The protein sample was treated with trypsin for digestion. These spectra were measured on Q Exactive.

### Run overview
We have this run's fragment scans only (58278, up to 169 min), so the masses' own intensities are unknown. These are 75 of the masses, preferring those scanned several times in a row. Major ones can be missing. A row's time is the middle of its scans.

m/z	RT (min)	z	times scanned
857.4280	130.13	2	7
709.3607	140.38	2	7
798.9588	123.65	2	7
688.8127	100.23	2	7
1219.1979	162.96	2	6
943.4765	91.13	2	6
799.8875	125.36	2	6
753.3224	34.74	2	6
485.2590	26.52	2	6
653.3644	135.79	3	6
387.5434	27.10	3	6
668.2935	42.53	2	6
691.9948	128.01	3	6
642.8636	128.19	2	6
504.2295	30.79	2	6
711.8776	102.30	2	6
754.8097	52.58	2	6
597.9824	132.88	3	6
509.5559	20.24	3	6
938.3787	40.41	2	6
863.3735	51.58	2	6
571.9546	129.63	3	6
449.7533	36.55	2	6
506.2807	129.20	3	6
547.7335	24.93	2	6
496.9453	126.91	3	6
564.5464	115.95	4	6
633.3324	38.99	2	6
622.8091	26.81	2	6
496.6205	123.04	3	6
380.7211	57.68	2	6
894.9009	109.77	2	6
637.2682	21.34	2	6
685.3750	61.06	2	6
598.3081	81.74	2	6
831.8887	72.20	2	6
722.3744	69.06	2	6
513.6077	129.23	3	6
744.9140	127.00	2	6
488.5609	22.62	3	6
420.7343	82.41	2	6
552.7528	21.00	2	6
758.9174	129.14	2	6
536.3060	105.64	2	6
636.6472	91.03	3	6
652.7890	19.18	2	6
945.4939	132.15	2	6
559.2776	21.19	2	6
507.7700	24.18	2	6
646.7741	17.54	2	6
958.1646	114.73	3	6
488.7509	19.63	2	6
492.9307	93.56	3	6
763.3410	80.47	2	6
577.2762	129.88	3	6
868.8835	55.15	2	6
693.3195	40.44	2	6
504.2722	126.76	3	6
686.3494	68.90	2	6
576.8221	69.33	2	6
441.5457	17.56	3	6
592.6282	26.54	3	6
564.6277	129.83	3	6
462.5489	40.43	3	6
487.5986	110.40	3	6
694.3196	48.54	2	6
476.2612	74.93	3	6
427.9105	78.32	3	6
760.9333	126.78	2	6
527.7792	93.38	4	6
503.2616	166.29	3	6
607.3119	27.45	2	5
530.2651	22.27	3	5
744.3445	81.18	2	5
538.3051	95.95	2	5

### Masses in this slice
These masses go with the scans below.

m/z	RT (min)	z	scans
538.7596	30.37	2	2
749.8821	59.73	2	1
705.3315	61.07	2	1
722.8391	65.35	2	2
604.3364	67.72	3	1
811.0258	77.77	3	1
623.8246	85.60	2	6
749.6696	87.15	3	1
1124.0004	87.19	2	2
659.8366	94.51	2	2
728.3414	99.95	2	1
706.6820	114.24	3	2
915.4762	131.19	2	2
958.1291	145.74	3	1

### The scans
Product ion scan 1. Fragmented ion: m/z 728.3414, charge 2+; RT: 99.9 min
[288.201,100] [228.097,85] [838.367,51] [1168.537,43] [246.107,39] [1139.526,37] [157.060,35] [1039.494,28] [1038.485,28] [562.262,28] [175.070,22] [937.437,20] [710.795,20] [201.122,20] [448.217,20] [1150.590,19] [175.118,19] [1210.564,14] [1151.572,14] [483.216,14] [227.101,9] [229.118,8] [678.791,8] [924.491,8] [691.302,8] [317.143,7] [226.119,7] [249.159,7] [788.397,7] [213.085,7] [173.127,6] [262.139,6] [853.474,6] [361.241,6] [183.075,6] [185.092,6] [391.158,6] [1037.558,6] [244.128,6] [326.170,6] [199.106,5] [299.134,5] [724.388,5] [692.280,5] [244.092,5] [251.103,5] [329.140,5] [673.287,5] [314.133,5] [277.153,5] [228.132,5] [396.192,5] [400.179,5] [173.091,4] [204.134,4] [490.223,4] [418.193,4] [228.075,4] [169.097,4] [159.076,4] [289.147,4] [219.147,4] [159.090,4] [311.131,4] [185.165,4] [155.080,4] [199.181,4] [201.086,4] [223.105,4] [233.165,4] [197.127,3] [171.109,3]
Potential peptides:
1) SSAATTVFENWDK (confidence 99%)
Assignments: AT-H2O internal at 155.080 | b2-H2O at 157.060 | SA internal at 159.076 | Imm-W at 159.090 | AT internal at 173.091 | TV-CO internal at 173.127 | b2 at 175.070 | TV internal at 201.122 | b3-H2O at 228.097 | EN internal at 244.092 | y2-H2O at 244.128 | b3 at 246.107 | y2 at 262.139 | a4 at 289.147 | b4-H2O at 299.134 | b4 at 317.143 | FEN internal at 391.158 | b5-H2O at 400.179 | b5 at 418.193 | y3 at 448.217 | y4 at 562.262 | y5-H2O at 673.287 | y5 at 691.302 | y6 at 838.367 | y7 at 937.437 | y8 at 1038.485 | y8 isotope at 1039.494 | y9 at 1139.526 | y10 at 1210.564

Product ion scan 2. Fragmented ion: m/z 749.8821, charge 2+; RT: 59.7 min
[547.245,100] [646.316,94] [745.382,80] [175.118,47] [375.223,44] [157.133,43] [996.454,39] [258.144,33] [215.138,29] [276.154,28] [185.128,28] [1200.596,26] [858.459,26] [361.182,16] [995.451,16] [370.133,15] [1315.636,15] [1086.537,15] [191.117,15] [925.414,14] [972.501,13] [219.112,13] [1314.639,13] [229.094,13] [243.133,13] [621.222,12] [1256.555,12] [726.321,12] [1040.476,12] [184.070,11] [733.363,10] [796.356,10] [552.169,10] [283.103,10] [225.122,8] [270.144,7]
Potential peptides:
1) AINNNNLVVGEADR (confidence 99%)
Assignments: a2 at 157.133 | y1 at 175.118 | b2 at 185.128 | NN internal at 229.094 | y3 at 361.182 | y5 at 547.245 | y6 at 646.316 | y7 at 745.382 | y8 at 858.459 | y9 at 972.501 | y10 at 1086.537 | y11 at 1200.596 | y12 at 1314.639 | y12 isotope at 1315.636

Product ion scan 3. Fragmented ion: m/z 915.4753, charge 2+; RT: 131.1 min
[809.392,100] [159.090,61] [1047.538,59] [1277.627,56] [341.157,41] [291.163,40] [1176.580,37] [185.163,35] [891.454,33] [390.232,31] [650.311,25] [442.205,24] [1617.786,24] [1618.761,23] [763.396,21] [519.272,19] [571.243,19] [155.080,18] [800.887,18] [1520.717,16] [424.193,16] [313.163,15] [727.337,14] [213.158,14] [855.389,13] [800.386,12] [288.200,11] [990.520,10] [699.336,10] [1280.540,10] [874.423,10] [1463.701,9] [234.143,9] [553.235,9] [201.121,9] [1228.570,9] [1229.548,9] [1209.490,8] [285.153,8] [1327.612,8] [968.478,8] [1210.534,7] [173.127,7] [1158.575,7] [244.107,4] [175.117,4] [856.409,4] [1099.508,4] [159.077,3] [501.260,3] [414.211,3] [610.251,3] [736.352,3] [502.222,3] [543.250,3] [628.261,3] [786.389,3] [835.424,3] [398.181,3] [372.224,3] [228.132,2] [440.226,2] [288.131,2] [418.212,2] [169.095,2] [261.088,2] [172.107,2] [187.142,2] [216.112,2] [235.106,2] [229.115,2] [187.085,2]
Potential peptides:
1) VIPGWTEGVQLMEVGSK (confidence 99%)
Assignments: PG internal at 155.080 | Imm-W at 159.090 | a2 at 185.163 | EV-CO internal at 201.121 | b2 at 213.158 | GW-CO internal at 216.112 | VQ internal at 228.132 | EV internal at 229.115 | y2 at 234.143 | GW internal at 244.107 | ME internal at 261.088 | GVQ internal at 285.153 | WT internal at 288.131 | y3 at 291.163 | PGW internal at 341.157 | y4-H2O at 372.224 | y4 at 390.232 | PGWT internal at 442.205 | y5-H2O at 501.260 | y5 at 519.272 | PGWTE internal at 571.243 | y6 at 650.311 | y7 at 763.396 | y15-H2O(2+) at 800.386 | y15-H2O(2+) isotope at 800.887 | y15(2+) at 809.392 | y8-NH3 at 874.423 | y8 at 891.454 | y9 at 990.520 | y10 at 1047.538 | y11-H2O at 1158.575 | y11 at 1176.580 | y12 at 1277.627 | y13 at 1463.701 | y14 at 1520.717 | y15 at 1617.786

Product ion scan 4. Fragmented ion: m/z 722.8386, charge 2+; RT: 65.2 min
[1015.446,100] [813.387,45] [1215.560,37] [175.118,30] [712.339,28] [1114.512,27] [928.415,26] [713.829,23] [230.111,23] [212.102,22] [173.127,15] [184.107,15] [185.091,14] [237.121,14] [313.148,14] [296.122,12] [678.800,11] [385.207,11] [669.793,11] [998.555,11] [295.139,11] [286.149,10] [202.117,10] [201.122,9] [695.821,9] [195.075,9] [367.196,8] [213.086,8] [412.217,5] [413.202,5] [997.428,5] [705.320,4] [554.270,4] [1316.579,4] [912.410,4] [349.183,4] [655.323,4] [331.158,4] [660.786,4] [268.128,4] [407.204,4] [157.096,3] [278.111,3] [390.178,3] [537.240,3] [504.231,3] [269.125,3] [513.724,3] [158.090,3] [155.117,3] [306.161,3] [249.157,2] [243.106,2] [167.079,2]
Potential peptides:
1) QTTVSDTGTFTMR (confidence 99%)
Assignments: y1-NH3 at 158.090 | TV-CO internal at 173.127 | y1 at 175.118 | TV internal at 201.122 | a2 at 202.117 | b2-H2O at 212.102 | b2-NH3 at 213.086 | b2 at 230.111 | y2 at 306.161 | b3-H2O at 313.148 | b3 at 331.158 | y3-NH3 at 390.178 | y3 at 407.204 | b4-H2O at 412.217 | b4-NH3 at 413.202 | y4-NH3 at 537.240 | y4 at 554.270 | y5 at 655.323 | y6 at 712.339 | precursor-H2O(2+) at 713.829 | y7 at 813.387 | y8 at 928.415 | y9-H2O at 997.428 | y9 at 1015.446 | y10 at 1114.512 | y11 at 1215.560

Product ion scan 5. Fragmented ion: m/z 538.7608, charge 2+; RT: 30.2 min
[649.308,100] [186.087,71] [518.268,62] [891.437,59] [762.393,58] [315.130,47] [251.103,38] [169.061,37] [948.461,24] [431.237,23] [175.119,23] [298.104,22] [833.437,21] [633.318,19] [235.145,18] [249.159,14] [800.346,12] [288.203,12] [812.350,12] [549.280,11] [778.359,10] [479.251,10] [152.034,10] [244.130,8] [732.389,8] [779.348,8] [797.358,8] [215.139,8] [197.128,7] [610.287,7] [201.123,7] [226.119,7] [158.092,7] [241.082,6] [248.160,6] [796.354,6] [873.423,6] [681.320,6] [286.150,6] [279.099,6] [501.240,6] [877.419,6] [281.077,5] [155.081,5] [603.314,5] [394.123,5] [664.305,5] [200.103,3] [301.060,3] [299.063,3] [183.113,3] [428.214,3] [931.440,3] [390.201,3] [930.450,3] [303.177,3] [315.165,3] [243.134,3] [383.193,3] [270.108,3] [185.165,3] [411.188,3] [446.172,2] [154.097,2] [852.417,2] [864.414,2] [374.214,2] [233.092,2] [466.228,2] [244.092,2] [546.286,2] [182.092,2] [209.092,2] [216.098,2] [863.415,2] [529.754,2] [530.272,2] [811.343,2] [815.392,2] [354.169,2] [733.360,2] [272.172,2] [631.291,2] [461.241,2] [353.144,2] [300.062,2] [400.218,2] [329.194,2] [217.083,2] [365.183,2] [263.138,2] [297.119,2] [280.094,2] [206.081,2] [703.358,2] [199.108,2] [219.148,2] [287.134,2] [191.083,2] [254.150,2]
Potential peptides:
1) GQEIMSGAQR (confidence 99%)
Assignments: a2 at 158.092 | b2-NH3 at 169.061 | y1 at 175.119 | b2 at 186.087 | AQ internal at 200.103 | EI-CO internal at 215.139 | SGA internal at 216.098 | EI internal at 243.134 | y2-NH3 at 286.150 | a3 at 287.134 | b3-H2O at 297.119 | b3-NH3 at 298.104 | y2 at 303.177 | b3 at 315.130 | y3 at 374.214 | a4 at 400.218 | b4-NH3 at 411.188 | b4 at 428.214 | y4 at 431.237 | y5-NH3 at 501.240 | y5 at 518.268 | precursor-H2O(2+) at 529.754 | y6 at 649.308 | y7 at 762.393 | y8-H2O at 873.423 | y8 at 891.437

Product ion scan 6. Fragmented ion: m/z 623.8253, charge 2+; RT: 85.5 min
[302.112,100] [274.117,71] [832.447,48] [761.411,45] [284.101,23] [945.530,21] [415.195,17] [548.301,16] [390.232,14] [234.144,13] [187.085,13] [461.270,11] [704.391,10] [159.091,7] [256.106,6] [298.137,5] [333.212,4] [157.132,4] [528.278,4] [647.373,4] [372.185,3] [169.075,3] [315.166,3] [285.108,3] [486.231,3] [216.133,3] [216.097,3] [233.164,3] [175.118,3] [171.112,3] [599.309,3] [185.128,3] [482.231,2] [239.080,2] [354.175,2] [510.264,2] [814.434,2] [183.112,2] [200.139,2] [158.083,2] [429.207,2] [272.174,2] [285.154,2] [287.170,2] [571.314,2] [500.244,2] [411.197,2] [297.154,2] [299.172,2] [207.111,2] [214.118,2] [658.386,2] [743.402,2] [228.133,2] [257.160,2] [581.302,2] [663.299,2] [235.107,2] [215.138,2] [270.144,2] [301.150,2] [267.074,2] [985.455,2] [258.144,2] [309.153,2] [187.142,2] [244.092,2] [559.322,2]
Potential peptides:
1) DWLAGGTAAGISK (confidence 99%)
Assignments: LA-CO internal at 157.132 | Imm-W at 159.091 | GI internal at 171.112 | LA internal at 185.128 | GGT internal at 216.097 | y2-H2O at 216.133 | y2 at 234.144 | GIS internal at 258.144 | a2 at 274.117 | b2-H2O at 284.101 | LAGG internal at 299.172 | GTAA internal at 301.150 | b2 at 302.112 | b3 at 415.195 | b4 at 486.231 | y7 at 647.373 | y8 at 704.391 | y9-H2O at 743.402 | y9 at 761.411 | y10-H2O at 814.434 | y10 at 832.447 | y11 at 945.530

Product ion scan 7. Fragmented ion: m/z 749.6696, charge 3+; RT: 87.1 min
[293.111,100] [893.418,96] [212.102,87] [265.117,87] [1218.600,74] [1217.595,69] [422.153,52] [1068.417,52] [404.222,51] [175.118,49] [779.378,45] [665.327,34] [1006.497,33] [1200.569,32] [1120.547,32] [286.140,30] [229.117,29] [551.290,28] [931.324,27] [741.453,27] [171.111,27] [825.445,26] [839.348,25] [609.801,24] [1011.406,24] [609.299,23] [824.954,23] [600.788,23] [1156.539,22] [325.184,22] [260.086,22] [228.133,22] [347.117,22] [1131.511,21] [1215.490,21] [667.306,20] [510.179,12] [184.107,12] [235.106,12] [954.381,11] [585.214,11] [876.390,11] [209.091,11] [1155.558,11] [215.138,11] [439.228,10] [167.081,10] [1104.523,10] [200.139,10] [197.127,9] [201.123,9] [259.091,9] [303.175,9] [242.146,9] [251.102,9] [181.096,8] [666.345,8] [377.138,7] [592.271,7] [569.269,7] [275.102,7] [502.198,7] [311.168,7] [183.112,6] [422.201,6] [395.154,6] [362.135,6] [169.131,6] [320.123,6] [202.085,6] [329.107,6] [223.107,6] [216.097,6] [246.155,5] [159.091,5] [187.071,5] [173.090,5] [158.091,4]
Potential peptides:
1) YEEYSSGDVPNLNNNFTQR (confidence 99%)
Assignments: y1-NH3 at 158.091 | VP-CO internal at 169.131 | y1 at 175.118 | PN-CO internal at 184.107 | VP internal at 197.127 | NL-CO internal at 200.139 | PN internal at 212.102 | YS-CO internal at 223.107 | NL internal at 228.133 | YS internal at 251.102 | EE internal at 259.091 | SGD internal at 260.086 | a2 at 265.117 | b2-H2O at 275.102 | b2 at 293.111 | y2 at 303.175 | VPN internal at 311.168 | PNL internal at 325.184 | SSGD internal at 347.117 | YSSG internal at 395.154 | y3 at 404.222 | b3 at 422.153 | PNLN internal at 439.228 | y4 at 551.290 | b4 at 585.214 | y10-NH3(2+) at 600.788 | y10(2+) at 609.299 | y10(2+) isotope at 609.801 | y5 at 665.327 | PNLNNN internal at 667.306 | y6 at 779.378 | y7-NH3 at 876.390 | y7 at 893.418 | b8 at 931.324 | y8 at 1006.497 | y9 at 1120.547 | y10-NH3 at 1200.569 | y10 at 1217.595 | y10 isotope at 1218.600

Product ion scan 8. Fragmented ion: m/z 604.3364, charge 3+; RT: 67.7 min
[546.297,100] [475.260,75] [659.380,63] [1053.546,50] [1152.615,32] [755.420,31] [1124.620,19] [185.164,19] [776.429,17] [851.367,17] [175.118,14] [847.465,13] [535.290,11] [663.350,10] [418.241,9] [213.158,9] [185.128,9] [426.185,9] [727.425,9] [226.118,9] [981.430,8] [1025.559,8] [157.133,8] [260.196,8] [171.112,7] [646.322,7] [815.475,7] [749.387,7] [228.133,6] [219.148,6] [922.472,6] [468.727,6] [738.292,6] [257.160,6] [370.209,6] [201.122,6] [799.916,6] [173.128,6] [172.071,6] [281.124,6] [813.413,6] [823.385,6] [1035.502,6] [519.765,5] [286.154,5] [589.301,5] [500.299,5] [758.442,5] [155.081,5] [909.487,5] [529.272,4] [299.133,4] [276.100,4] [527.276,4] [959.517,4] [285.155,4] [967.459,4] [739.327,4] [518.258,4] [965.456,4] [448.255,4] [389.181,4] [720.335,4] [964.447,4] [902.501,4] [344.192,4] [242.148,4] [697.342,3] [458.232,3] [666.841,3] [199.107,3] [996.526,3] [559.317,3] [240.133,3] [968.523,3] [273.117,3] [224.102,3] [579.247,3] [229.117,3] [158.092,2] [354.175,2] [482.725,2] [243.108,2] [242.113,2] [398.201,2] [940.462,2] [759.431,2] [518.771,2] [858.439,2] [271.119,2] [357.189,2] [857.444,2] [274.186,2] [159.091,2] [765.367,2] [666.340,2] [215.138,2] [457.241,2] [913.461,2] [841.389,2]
Potential peptides:
1) VIMRPSAPGSGVIAGGSVR (confidence 99%)
Assignments: PG internal at 155.081 | IA-CO internal at 157.133 | y1-NH3 at 158.092 | y1 at 175.118 | IA internal at 185.128 | a2 at 185.164 | b2 at 213.158 | PGS-H2O internal at 224.102 | APG internal at 226.118 | PGS internal at 242.113 | IAG internal at 242.148 | y2-NH3 at 257.160 | AGGS internal at 273.117 | y2 at 274.186 | PGSG internal at 299.133 | y3-NH3 at 344.192 | PGSGV internal at 398.201 | y4 at 418.241 | y5-NH3 at 458.232 | y5 at 475.260 | b4 at 500.299 | b11(2+) at 527.276 | y6-NH3 at 529.272 | y6 at 546.297 | y7 at 659.380 | a7 at 727.425 | b7 at 755.420 | y8 at 758.442 | y17(2+) at 799.916 | y9 at 815.475 | y18-H2O(2+) at 847.465 | y10 at 902.501 | b9 at 909.487 | y11 at 959.517 | b10 at 996.526 | a11 at 1025.559 | b11 at 1053.546 | a12 at 1124.620 | b12 at 1152.615

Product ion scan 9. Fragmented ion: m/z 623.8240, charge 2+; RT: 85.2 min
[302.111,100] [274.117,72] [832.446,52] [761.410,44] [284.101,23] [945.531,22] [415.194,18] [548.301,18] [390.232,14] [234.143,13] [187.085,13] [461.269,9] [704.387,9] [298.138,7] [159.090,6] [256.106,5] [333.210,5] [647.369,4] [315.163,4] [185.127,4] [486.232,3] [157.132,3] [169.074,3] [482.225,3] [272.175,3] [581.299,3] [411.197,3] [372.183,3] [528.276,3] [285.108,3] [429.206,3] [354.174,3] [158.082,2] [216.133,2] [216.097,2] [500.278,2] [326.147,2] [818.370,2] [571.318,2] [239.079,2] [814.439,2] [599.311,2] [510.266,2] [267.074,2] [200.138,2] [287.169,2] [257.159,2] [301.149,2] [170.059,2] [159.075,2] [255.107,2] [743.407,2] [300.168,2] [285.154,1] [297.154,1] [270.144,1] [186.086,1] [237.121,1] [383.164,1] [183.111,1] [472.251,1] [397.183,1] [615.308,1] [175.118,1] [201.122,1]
The same precursor as scan 6 and at about the same time. Recurring here: that scan's b3, b4, y2, y7, y8, y9, y10 and y11.
Potential peptides:
1) DWLAGGTAAGISK (confidence 99%)
Assignments: LA-CO internal at 157.132 | GT internal at 159.075 | Imm-W at 159.090 | IS-H2O internal at 183.111 | LA internal at 185.127 | AGG internal at 186.086 | IS internal at 201.122 | GGT internal at 216.097 | y2-H2O at 216.133 | y2 at 234.143 | WL-CO internal at 272.175 | a2 at 274.117 | b2-H2O at 284.101 | WL internal at 300.168 | GTAA internal at 301.149 | b2 at 302.111 | b3-H2O at 397.183 | b3 at 415.194 | b4 at 486.232 | precursor-NH3(2+) at 615.308 | y7 at 647.369 | y8 at 704.387 | y9-H2O at 743.407 | y9 at 761.410 | y10-H2O at 814.439 | y10 at 832.446 | y11 at 945.531

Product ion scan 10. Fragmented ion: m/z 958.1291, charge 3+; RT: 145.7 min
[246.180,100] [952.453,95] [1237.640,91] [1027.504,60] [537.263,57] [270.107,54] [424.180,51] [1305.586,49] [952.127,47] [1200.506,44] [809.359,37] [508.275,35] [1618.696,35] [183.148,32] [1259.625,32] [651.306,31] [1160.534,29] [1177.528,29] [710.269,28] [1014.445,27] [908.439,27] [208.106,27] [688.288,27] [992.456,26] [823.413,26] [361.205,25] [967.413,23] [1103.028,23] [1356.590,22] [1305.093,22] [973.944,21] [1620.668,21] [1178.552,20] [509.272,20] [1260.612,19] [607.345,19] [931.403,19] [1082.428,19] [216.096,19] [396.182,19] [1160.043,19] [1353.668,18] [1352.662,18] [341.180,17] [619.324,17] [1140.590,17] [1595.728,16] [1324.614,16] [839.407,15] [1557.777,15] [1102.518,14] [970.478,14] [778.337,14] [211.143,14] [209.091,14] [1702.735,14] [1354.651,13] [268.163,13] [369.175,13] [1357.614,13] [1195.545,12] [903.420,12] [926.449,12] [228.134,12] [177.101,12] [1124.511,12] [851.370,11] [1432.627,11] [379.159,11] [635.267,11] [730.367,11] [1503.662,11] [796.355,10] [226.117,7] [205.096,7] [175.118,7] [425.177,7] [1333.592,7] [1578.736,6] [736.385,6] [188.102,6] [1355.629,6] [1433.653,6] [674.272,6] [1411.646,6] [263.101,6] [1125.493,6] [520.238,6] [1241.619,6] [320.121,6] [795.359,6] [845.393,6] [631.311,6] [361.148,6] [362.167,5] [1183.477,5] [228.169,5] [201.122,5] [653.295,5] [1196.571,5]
Potential peptides:
1) QPTNLDGSLPGDVGFDPLGFSEVFDVK plus a sodium ion in place of a proton (+21.982 Da), site not determined (confidence 90%)
Assignments: GF-CO internal at 177.101 | LP-CO internal at 183.148 | TN-CO internal at 188.102 | SL internal at 201.122 | GF internal at 205.096 | b2-H2O at 208.106 | b2-NH3 at 209.091 | LP internal at 211.143 | TN internal at 216.096 | b2 at 226.117 | NL internal at 228.134 | y2-H2O at 228.169 | y2 at 246.180 | FD internal at 263.101 | LPG internal at 268.163 | PGD internal at 270.107 | y3 at 361.205 | VFD internal at 362.167 | PGDV internal at 369.175 | b4-NH3 at 424.180 | y4 at 508.275 | b5-NH3 at 537.263 | y5 at 607.345 | y11(2+) at 619.324 | b6-H2O at 651.306 | y6 at 736.385 | b8-H2O at 795.359 | b8-NH3 at 796.355 | y7 at 823.413 | y15(2+) at 839.407 | b9-H2O at 908.439 | b9 at 926.449 | precursor-H2O(3+) at 952.127 | precursor-NH3(3+) at 952.453 | y8 at 970.478 | y18(2+) at 973.944 | y9 at 1027.504 | y21(2+) at 1102.518 | y21(2+) isotope at 1103.028 | y10 at 1140.590 | y22(2+) at 1160.043 | b12-H2O at 1177.528 | b12 at 1195.545 | y11 at 1237.640 | y12-NH3 at 1357.614 | y14 at 1578.736 | b16-NH3 at 1618.696

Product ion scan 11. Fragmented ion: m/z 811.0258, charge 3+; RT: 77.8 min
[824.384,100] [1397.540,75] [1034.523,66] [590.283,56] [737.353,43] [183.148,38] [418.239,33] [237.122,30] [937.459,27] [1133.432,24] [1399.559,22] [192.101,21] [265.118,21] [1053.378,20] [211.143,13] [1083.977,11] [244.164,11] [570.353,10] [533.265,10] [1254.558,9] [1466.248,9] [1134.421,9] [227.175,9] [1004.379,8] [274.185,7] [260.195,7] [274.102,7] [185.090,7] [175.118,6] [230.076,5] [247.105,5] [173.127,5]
Potential peptides:
1) YTEDDRESQSADPLSFGDTAAR (confidence 90%)
Assignments: y1 at 175.118 | PL-CO internal at 183.148 | PL internal at 211.143 | a2 at 237.122 | b2-H2O at 247.105 | b2 at 265.118 | SAD internal at 274.102 | y4 at 418.239 | y5 at 533.265 | y6 at 590.283 | y7 at 737.353 | y8 at 824.384 | y10 at 1034.523 | y20(2+) at 1083.977 | b12 at 1397.540

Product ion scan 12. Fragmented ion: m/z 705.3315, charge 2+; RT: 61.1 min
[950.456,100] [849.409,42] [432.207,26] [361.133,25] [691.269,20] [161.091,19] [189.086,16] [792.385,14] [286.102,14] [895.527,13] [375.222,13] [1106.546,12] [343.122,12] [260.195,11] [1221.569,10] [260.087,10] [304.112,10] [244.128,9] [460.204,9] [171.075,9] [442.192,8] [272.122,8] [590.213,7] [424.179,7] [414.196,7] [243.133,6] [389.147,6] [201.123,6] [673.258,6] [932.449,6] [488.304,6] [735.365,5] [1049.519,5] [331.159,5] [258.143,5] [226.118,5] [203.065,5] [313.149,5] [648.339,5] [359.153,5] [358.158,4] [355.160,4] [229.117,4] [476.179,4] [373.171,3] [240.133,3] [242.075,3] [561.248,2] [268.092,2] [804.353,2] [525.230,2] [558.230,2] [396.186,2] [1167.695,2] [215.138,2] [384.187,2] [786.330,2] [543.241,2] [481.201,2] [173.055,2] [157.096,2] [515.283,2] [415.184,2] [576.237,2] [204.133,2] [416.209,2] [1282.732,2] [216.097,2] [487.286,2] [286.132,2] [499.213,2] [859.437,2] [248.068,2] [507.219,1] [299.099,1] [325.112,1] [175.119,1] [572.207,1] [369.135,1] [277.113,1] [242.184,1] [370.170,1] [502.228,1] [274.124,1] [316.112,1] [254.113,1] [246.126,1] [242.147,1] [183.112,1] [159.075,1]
Potential peptides:
1) TSDGVTGNSCLDIK (confidence 99%)
Assignments: GV internal at 157.096 | TG internal at 159.075 | a2 at 161.091 | b2-H2O at 171.075 | DG internal at 173.055 | VT-H2O internal at 183.112 | b2 at 189.086 | VT internal at 201.123 | SD internal at 203.065 | LD internal at 229.117 | GVT-H2O internal at 240.133 | SDG-H2O internal at 242.075 | y2-H2O at 242.184 | GVT internal at 258.143 | SDG internal at 260.087 | y2 at 260.195 | DGV internal at 272.122 | b3-H2O at 286.102 | b3 at 304.112 | b4-H2O at 343.122 | SDGV internal at 359.153 | b4 at 361.133 | DGVT internal at 373.171 | y3 at 375.222 | a5 at 432.207 | b5-H2O at 442.192 | b5 at 460.204 | y4 at 488.304 | b6-H2O at 543.241 | b6 at 561.248 | y7 at 792.385 | y8 at 849.409 | y9-H2O at 932.449 | y9 at 950.456 | y10 at 1049.519 | y11 at 1106.546 | y12 at 1221.569

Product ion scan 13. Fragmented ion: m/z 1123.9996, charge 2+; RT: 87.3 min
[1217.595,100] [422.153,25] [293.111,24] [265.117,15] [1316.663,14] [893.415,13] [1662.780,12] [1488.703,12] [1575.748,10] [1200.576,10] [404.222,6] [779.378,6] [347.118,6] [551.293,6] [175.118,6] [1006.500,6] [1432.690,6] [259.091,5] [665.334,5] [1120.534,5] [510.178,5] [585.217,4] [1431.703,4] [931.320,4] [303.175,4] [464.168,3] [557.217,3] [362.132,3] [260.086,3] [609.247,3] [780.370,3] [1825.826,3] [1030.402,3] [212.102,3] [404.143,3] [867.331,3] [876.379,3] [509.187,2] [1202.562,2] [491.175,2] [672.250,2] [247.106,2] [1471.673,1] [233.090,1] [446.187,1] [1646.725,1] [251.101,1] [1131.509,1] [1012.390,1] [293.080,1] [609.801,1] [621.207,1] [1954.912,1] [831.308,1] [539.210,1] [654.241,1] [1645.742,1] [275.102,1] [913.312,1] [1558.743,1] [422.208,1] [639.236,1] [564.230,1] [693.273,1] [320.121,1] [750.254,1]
Same neutral mass as scan 7, at another charge and at about the same time. Shared peaks include scan 7's y3, y4, y5, y6, y7, y8, y9 and y10.
Potential peptides:
1) YEEYSSGDVPNLNNNFTQR (confidence 99%)
Assignments: y1 at 175.118 | PN internal at 212.102 | YS-H2O internal at 233.090 | YS internal at 251.101 | EE internal at 259.091 | SGD internal at 260.086 | a2 at 265.117 | b2-H2O at 275.102 | b2 at 293.111 | y2 at 303.175 | SSGD internal at 347.118 | b3-H2O at 404.143 | y3 at 404.222 | b3 at 422.153 | EEYS internal at 509.187 | y4 at 551.293 | a4 at 557.217 | b4 at 585.217 | b5-H2O at 654.241 | y5 at 665.334 | b5 at 672.250 | y6 at 779.378 | y7-NH3 at 876.379 | y7 at 893.415 | b8-H2O at 913.312 | b8 at 931.320 | y8 at 1006.500 | b9-H2O at 1012.390 | b9 at 1030.402 | y9 at 1120.534 | y10-NH3 at 1200.576 | y10 at 1217.595 | y11 at 1316.663 | y12 at 1431.703 | y13-NH3 at 1471.673 | y13 at 1488.703 | y14-NH3 at 1558.743 | y14 at 1575.748 | y15-NH3 at 1645.742 | y15 at 1662.780 | y16 at 1825.826 | y17 at 1954.912

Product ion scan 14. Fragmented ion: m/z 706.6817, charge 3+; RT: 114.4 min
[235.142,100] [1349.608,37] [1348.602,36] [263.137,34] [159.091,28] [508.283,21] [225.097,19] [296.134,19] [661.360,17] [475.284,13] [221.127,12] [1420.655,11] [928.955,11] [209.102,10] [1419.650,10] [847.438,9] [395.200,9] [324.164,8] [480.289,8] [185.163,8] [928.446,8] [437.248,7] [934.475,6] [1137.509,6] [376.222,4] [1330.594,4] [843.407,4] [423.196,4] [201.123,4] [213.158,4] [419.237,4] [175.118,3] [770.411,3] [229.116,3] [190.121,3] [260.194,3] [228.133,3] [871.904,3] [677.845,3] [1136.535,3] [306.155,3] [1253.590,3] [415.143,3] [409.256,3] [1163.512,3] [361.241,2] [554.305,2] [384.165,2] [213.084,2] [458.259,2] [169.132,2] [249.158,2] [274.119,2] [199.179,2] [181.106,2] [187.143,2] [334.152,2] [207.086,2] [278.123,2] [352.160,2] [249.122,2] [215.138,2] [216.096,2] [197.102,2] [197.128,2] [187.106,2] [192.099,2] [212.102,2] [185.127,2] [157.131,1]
Potential peptides:
1) YVLVSHAPDSDSWWNTIK (confidence 99%)
Assignments: Imm-W at 159.091 | HA-CO internal at 181.106 | VL-CO internal at 185.163 | VS internal at 187.106 | TI-CO internal at 187.143 | SH-CO internal at 197.102 | TI-H2O internal at 197.128 | SH-H2O internal at 207.086 | HA internal at 209.102 | PD internal at 213.084 | VL internal at 213.158 | TI internal at 215.138 | NT internal at 216.096 | SH internal at 225.097 | a2 at 235.142 | y2 at 260.194 | b2 at 263.137 | SHA-H2O internal at 278.123 | SHA internal at 296.134 | HAP internal at 306.155 | VSH internal at 324.164 | y3 at 361.241 | b3 at 376.222 | VSHA internal at 395.200 | PDSD internal at 415.143 | LVSH internal at 437.248 | y4-NH3 at 458.259 | b4 at 475.284 | y5 at 661.360 | b7 at 770.411 | y6 at 847.438 | y15(2+) at 871.904 | y16(2+) at 928.446 | y16(2+) isotope at 928.955 | y7 at 934.475 | y9 at 1136.535 | b12-H2O at 1253.590 | y11-H2O at 1330.594 | y11 at 1348.602 | y11 isotope at 1349.608 | y12 at 1419.650 | y12 isotope at 1420.655

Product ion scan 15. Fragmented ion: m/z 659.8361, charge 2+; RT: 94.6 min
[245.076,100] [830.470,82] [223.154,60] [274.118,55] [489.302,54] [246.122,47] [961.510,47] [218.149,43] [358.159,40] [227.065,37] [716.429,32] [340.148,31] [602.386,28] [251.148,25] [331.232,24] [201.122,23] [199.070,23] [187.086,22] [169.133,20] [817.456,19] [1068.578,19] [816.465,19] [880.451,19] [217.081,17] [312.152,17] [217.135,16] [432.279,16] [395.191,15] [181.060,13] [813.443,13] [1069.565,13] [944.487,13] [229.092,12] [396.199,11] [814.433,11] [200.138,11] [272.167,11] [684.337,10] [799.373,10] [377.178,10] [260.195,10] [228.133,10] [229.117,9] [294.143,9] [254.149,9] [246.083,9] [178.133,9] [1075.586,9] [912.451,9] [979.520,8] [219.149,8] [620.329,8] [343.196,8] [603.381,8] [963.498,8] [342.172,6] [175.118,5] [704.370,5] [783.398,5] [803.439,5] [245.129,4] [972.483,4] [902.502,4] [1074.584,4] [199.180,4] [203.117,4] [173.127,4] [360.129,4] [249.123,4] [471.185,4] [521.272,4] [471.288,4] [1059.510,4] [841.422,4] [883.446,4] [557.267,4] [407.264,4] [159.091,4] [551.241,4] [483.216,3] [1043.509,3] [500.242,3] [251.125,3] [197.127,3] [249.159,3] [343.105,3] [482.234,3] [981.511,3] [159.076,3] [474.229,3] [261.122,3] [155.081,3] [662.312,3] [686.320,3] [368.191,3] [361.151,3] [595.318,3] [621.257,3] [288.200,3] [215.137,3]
Potential peptides:
1) EDLMNNLGTIAK (confidence 99%)
Assignments: GT internal at 159.076 | TI-H2O internal at 197.127 | y2-H2O at 200.138 | y2-NH3 at 201.122 | TI internal at 215.137 | a2 at 217.081 | LM-CO internal at 217.135 | y2 at 218.149 | b2-H2O at 227.065 | NL internal at 228.133 | NN internal at 229.092 | DL internal at 229.117 | b2 at 245.076 | LM internal at 245.129 | y3 at 331.232 | b3-H2O at 340.148 | GTIA internal at 343.196 | b3 at 358.159 | y4 at 432.279 | b4-H2O at 471.185 | y5-H2O at 471.288 | y5 at 489.302 | y11(2+) at 595.318 | y6 at 602.386 | y7 at 716.429 | y8-NH3 at 813.443 | y8 at 830.470 | y9-NH3 at 944.487 | y9 at 961.510 | y10 at 1074.584

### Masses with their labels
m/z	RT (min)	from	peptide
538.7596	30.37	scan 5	GQEIMSGAQR
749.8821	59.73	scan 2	AINNNNLVVGEADR
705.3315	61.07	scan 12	TSDGVTGNSCLDIK
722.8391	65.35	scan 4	QTTVSDTGTFTMR
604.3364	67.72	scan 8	VIMRPSAPGSGVIAGGSVR
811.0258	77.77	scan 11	YTEDDRESQSADPLSFGDTAAR
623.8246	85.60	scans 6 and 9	DWLAGGTAAGISK
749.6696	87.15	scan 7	YEEYSSGDVPNLNNNFTQR
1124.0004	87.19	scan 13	YEEYSSGDVPNLNNNFTQR
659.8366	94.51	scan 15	EDLMNNLGTIAK
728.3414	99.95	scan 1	SSAATTVFENWDK
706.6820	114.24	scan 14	YVLVSHAPDSDSWWNTIK
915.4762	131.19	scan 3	VIPGWTEGVQLMEVGSK
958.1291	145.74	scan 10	QPTNLDGSLPGDVGFDPLGFSEVFDVK with a sodium ion in place of a proton (+21.982 Da); the site is not settled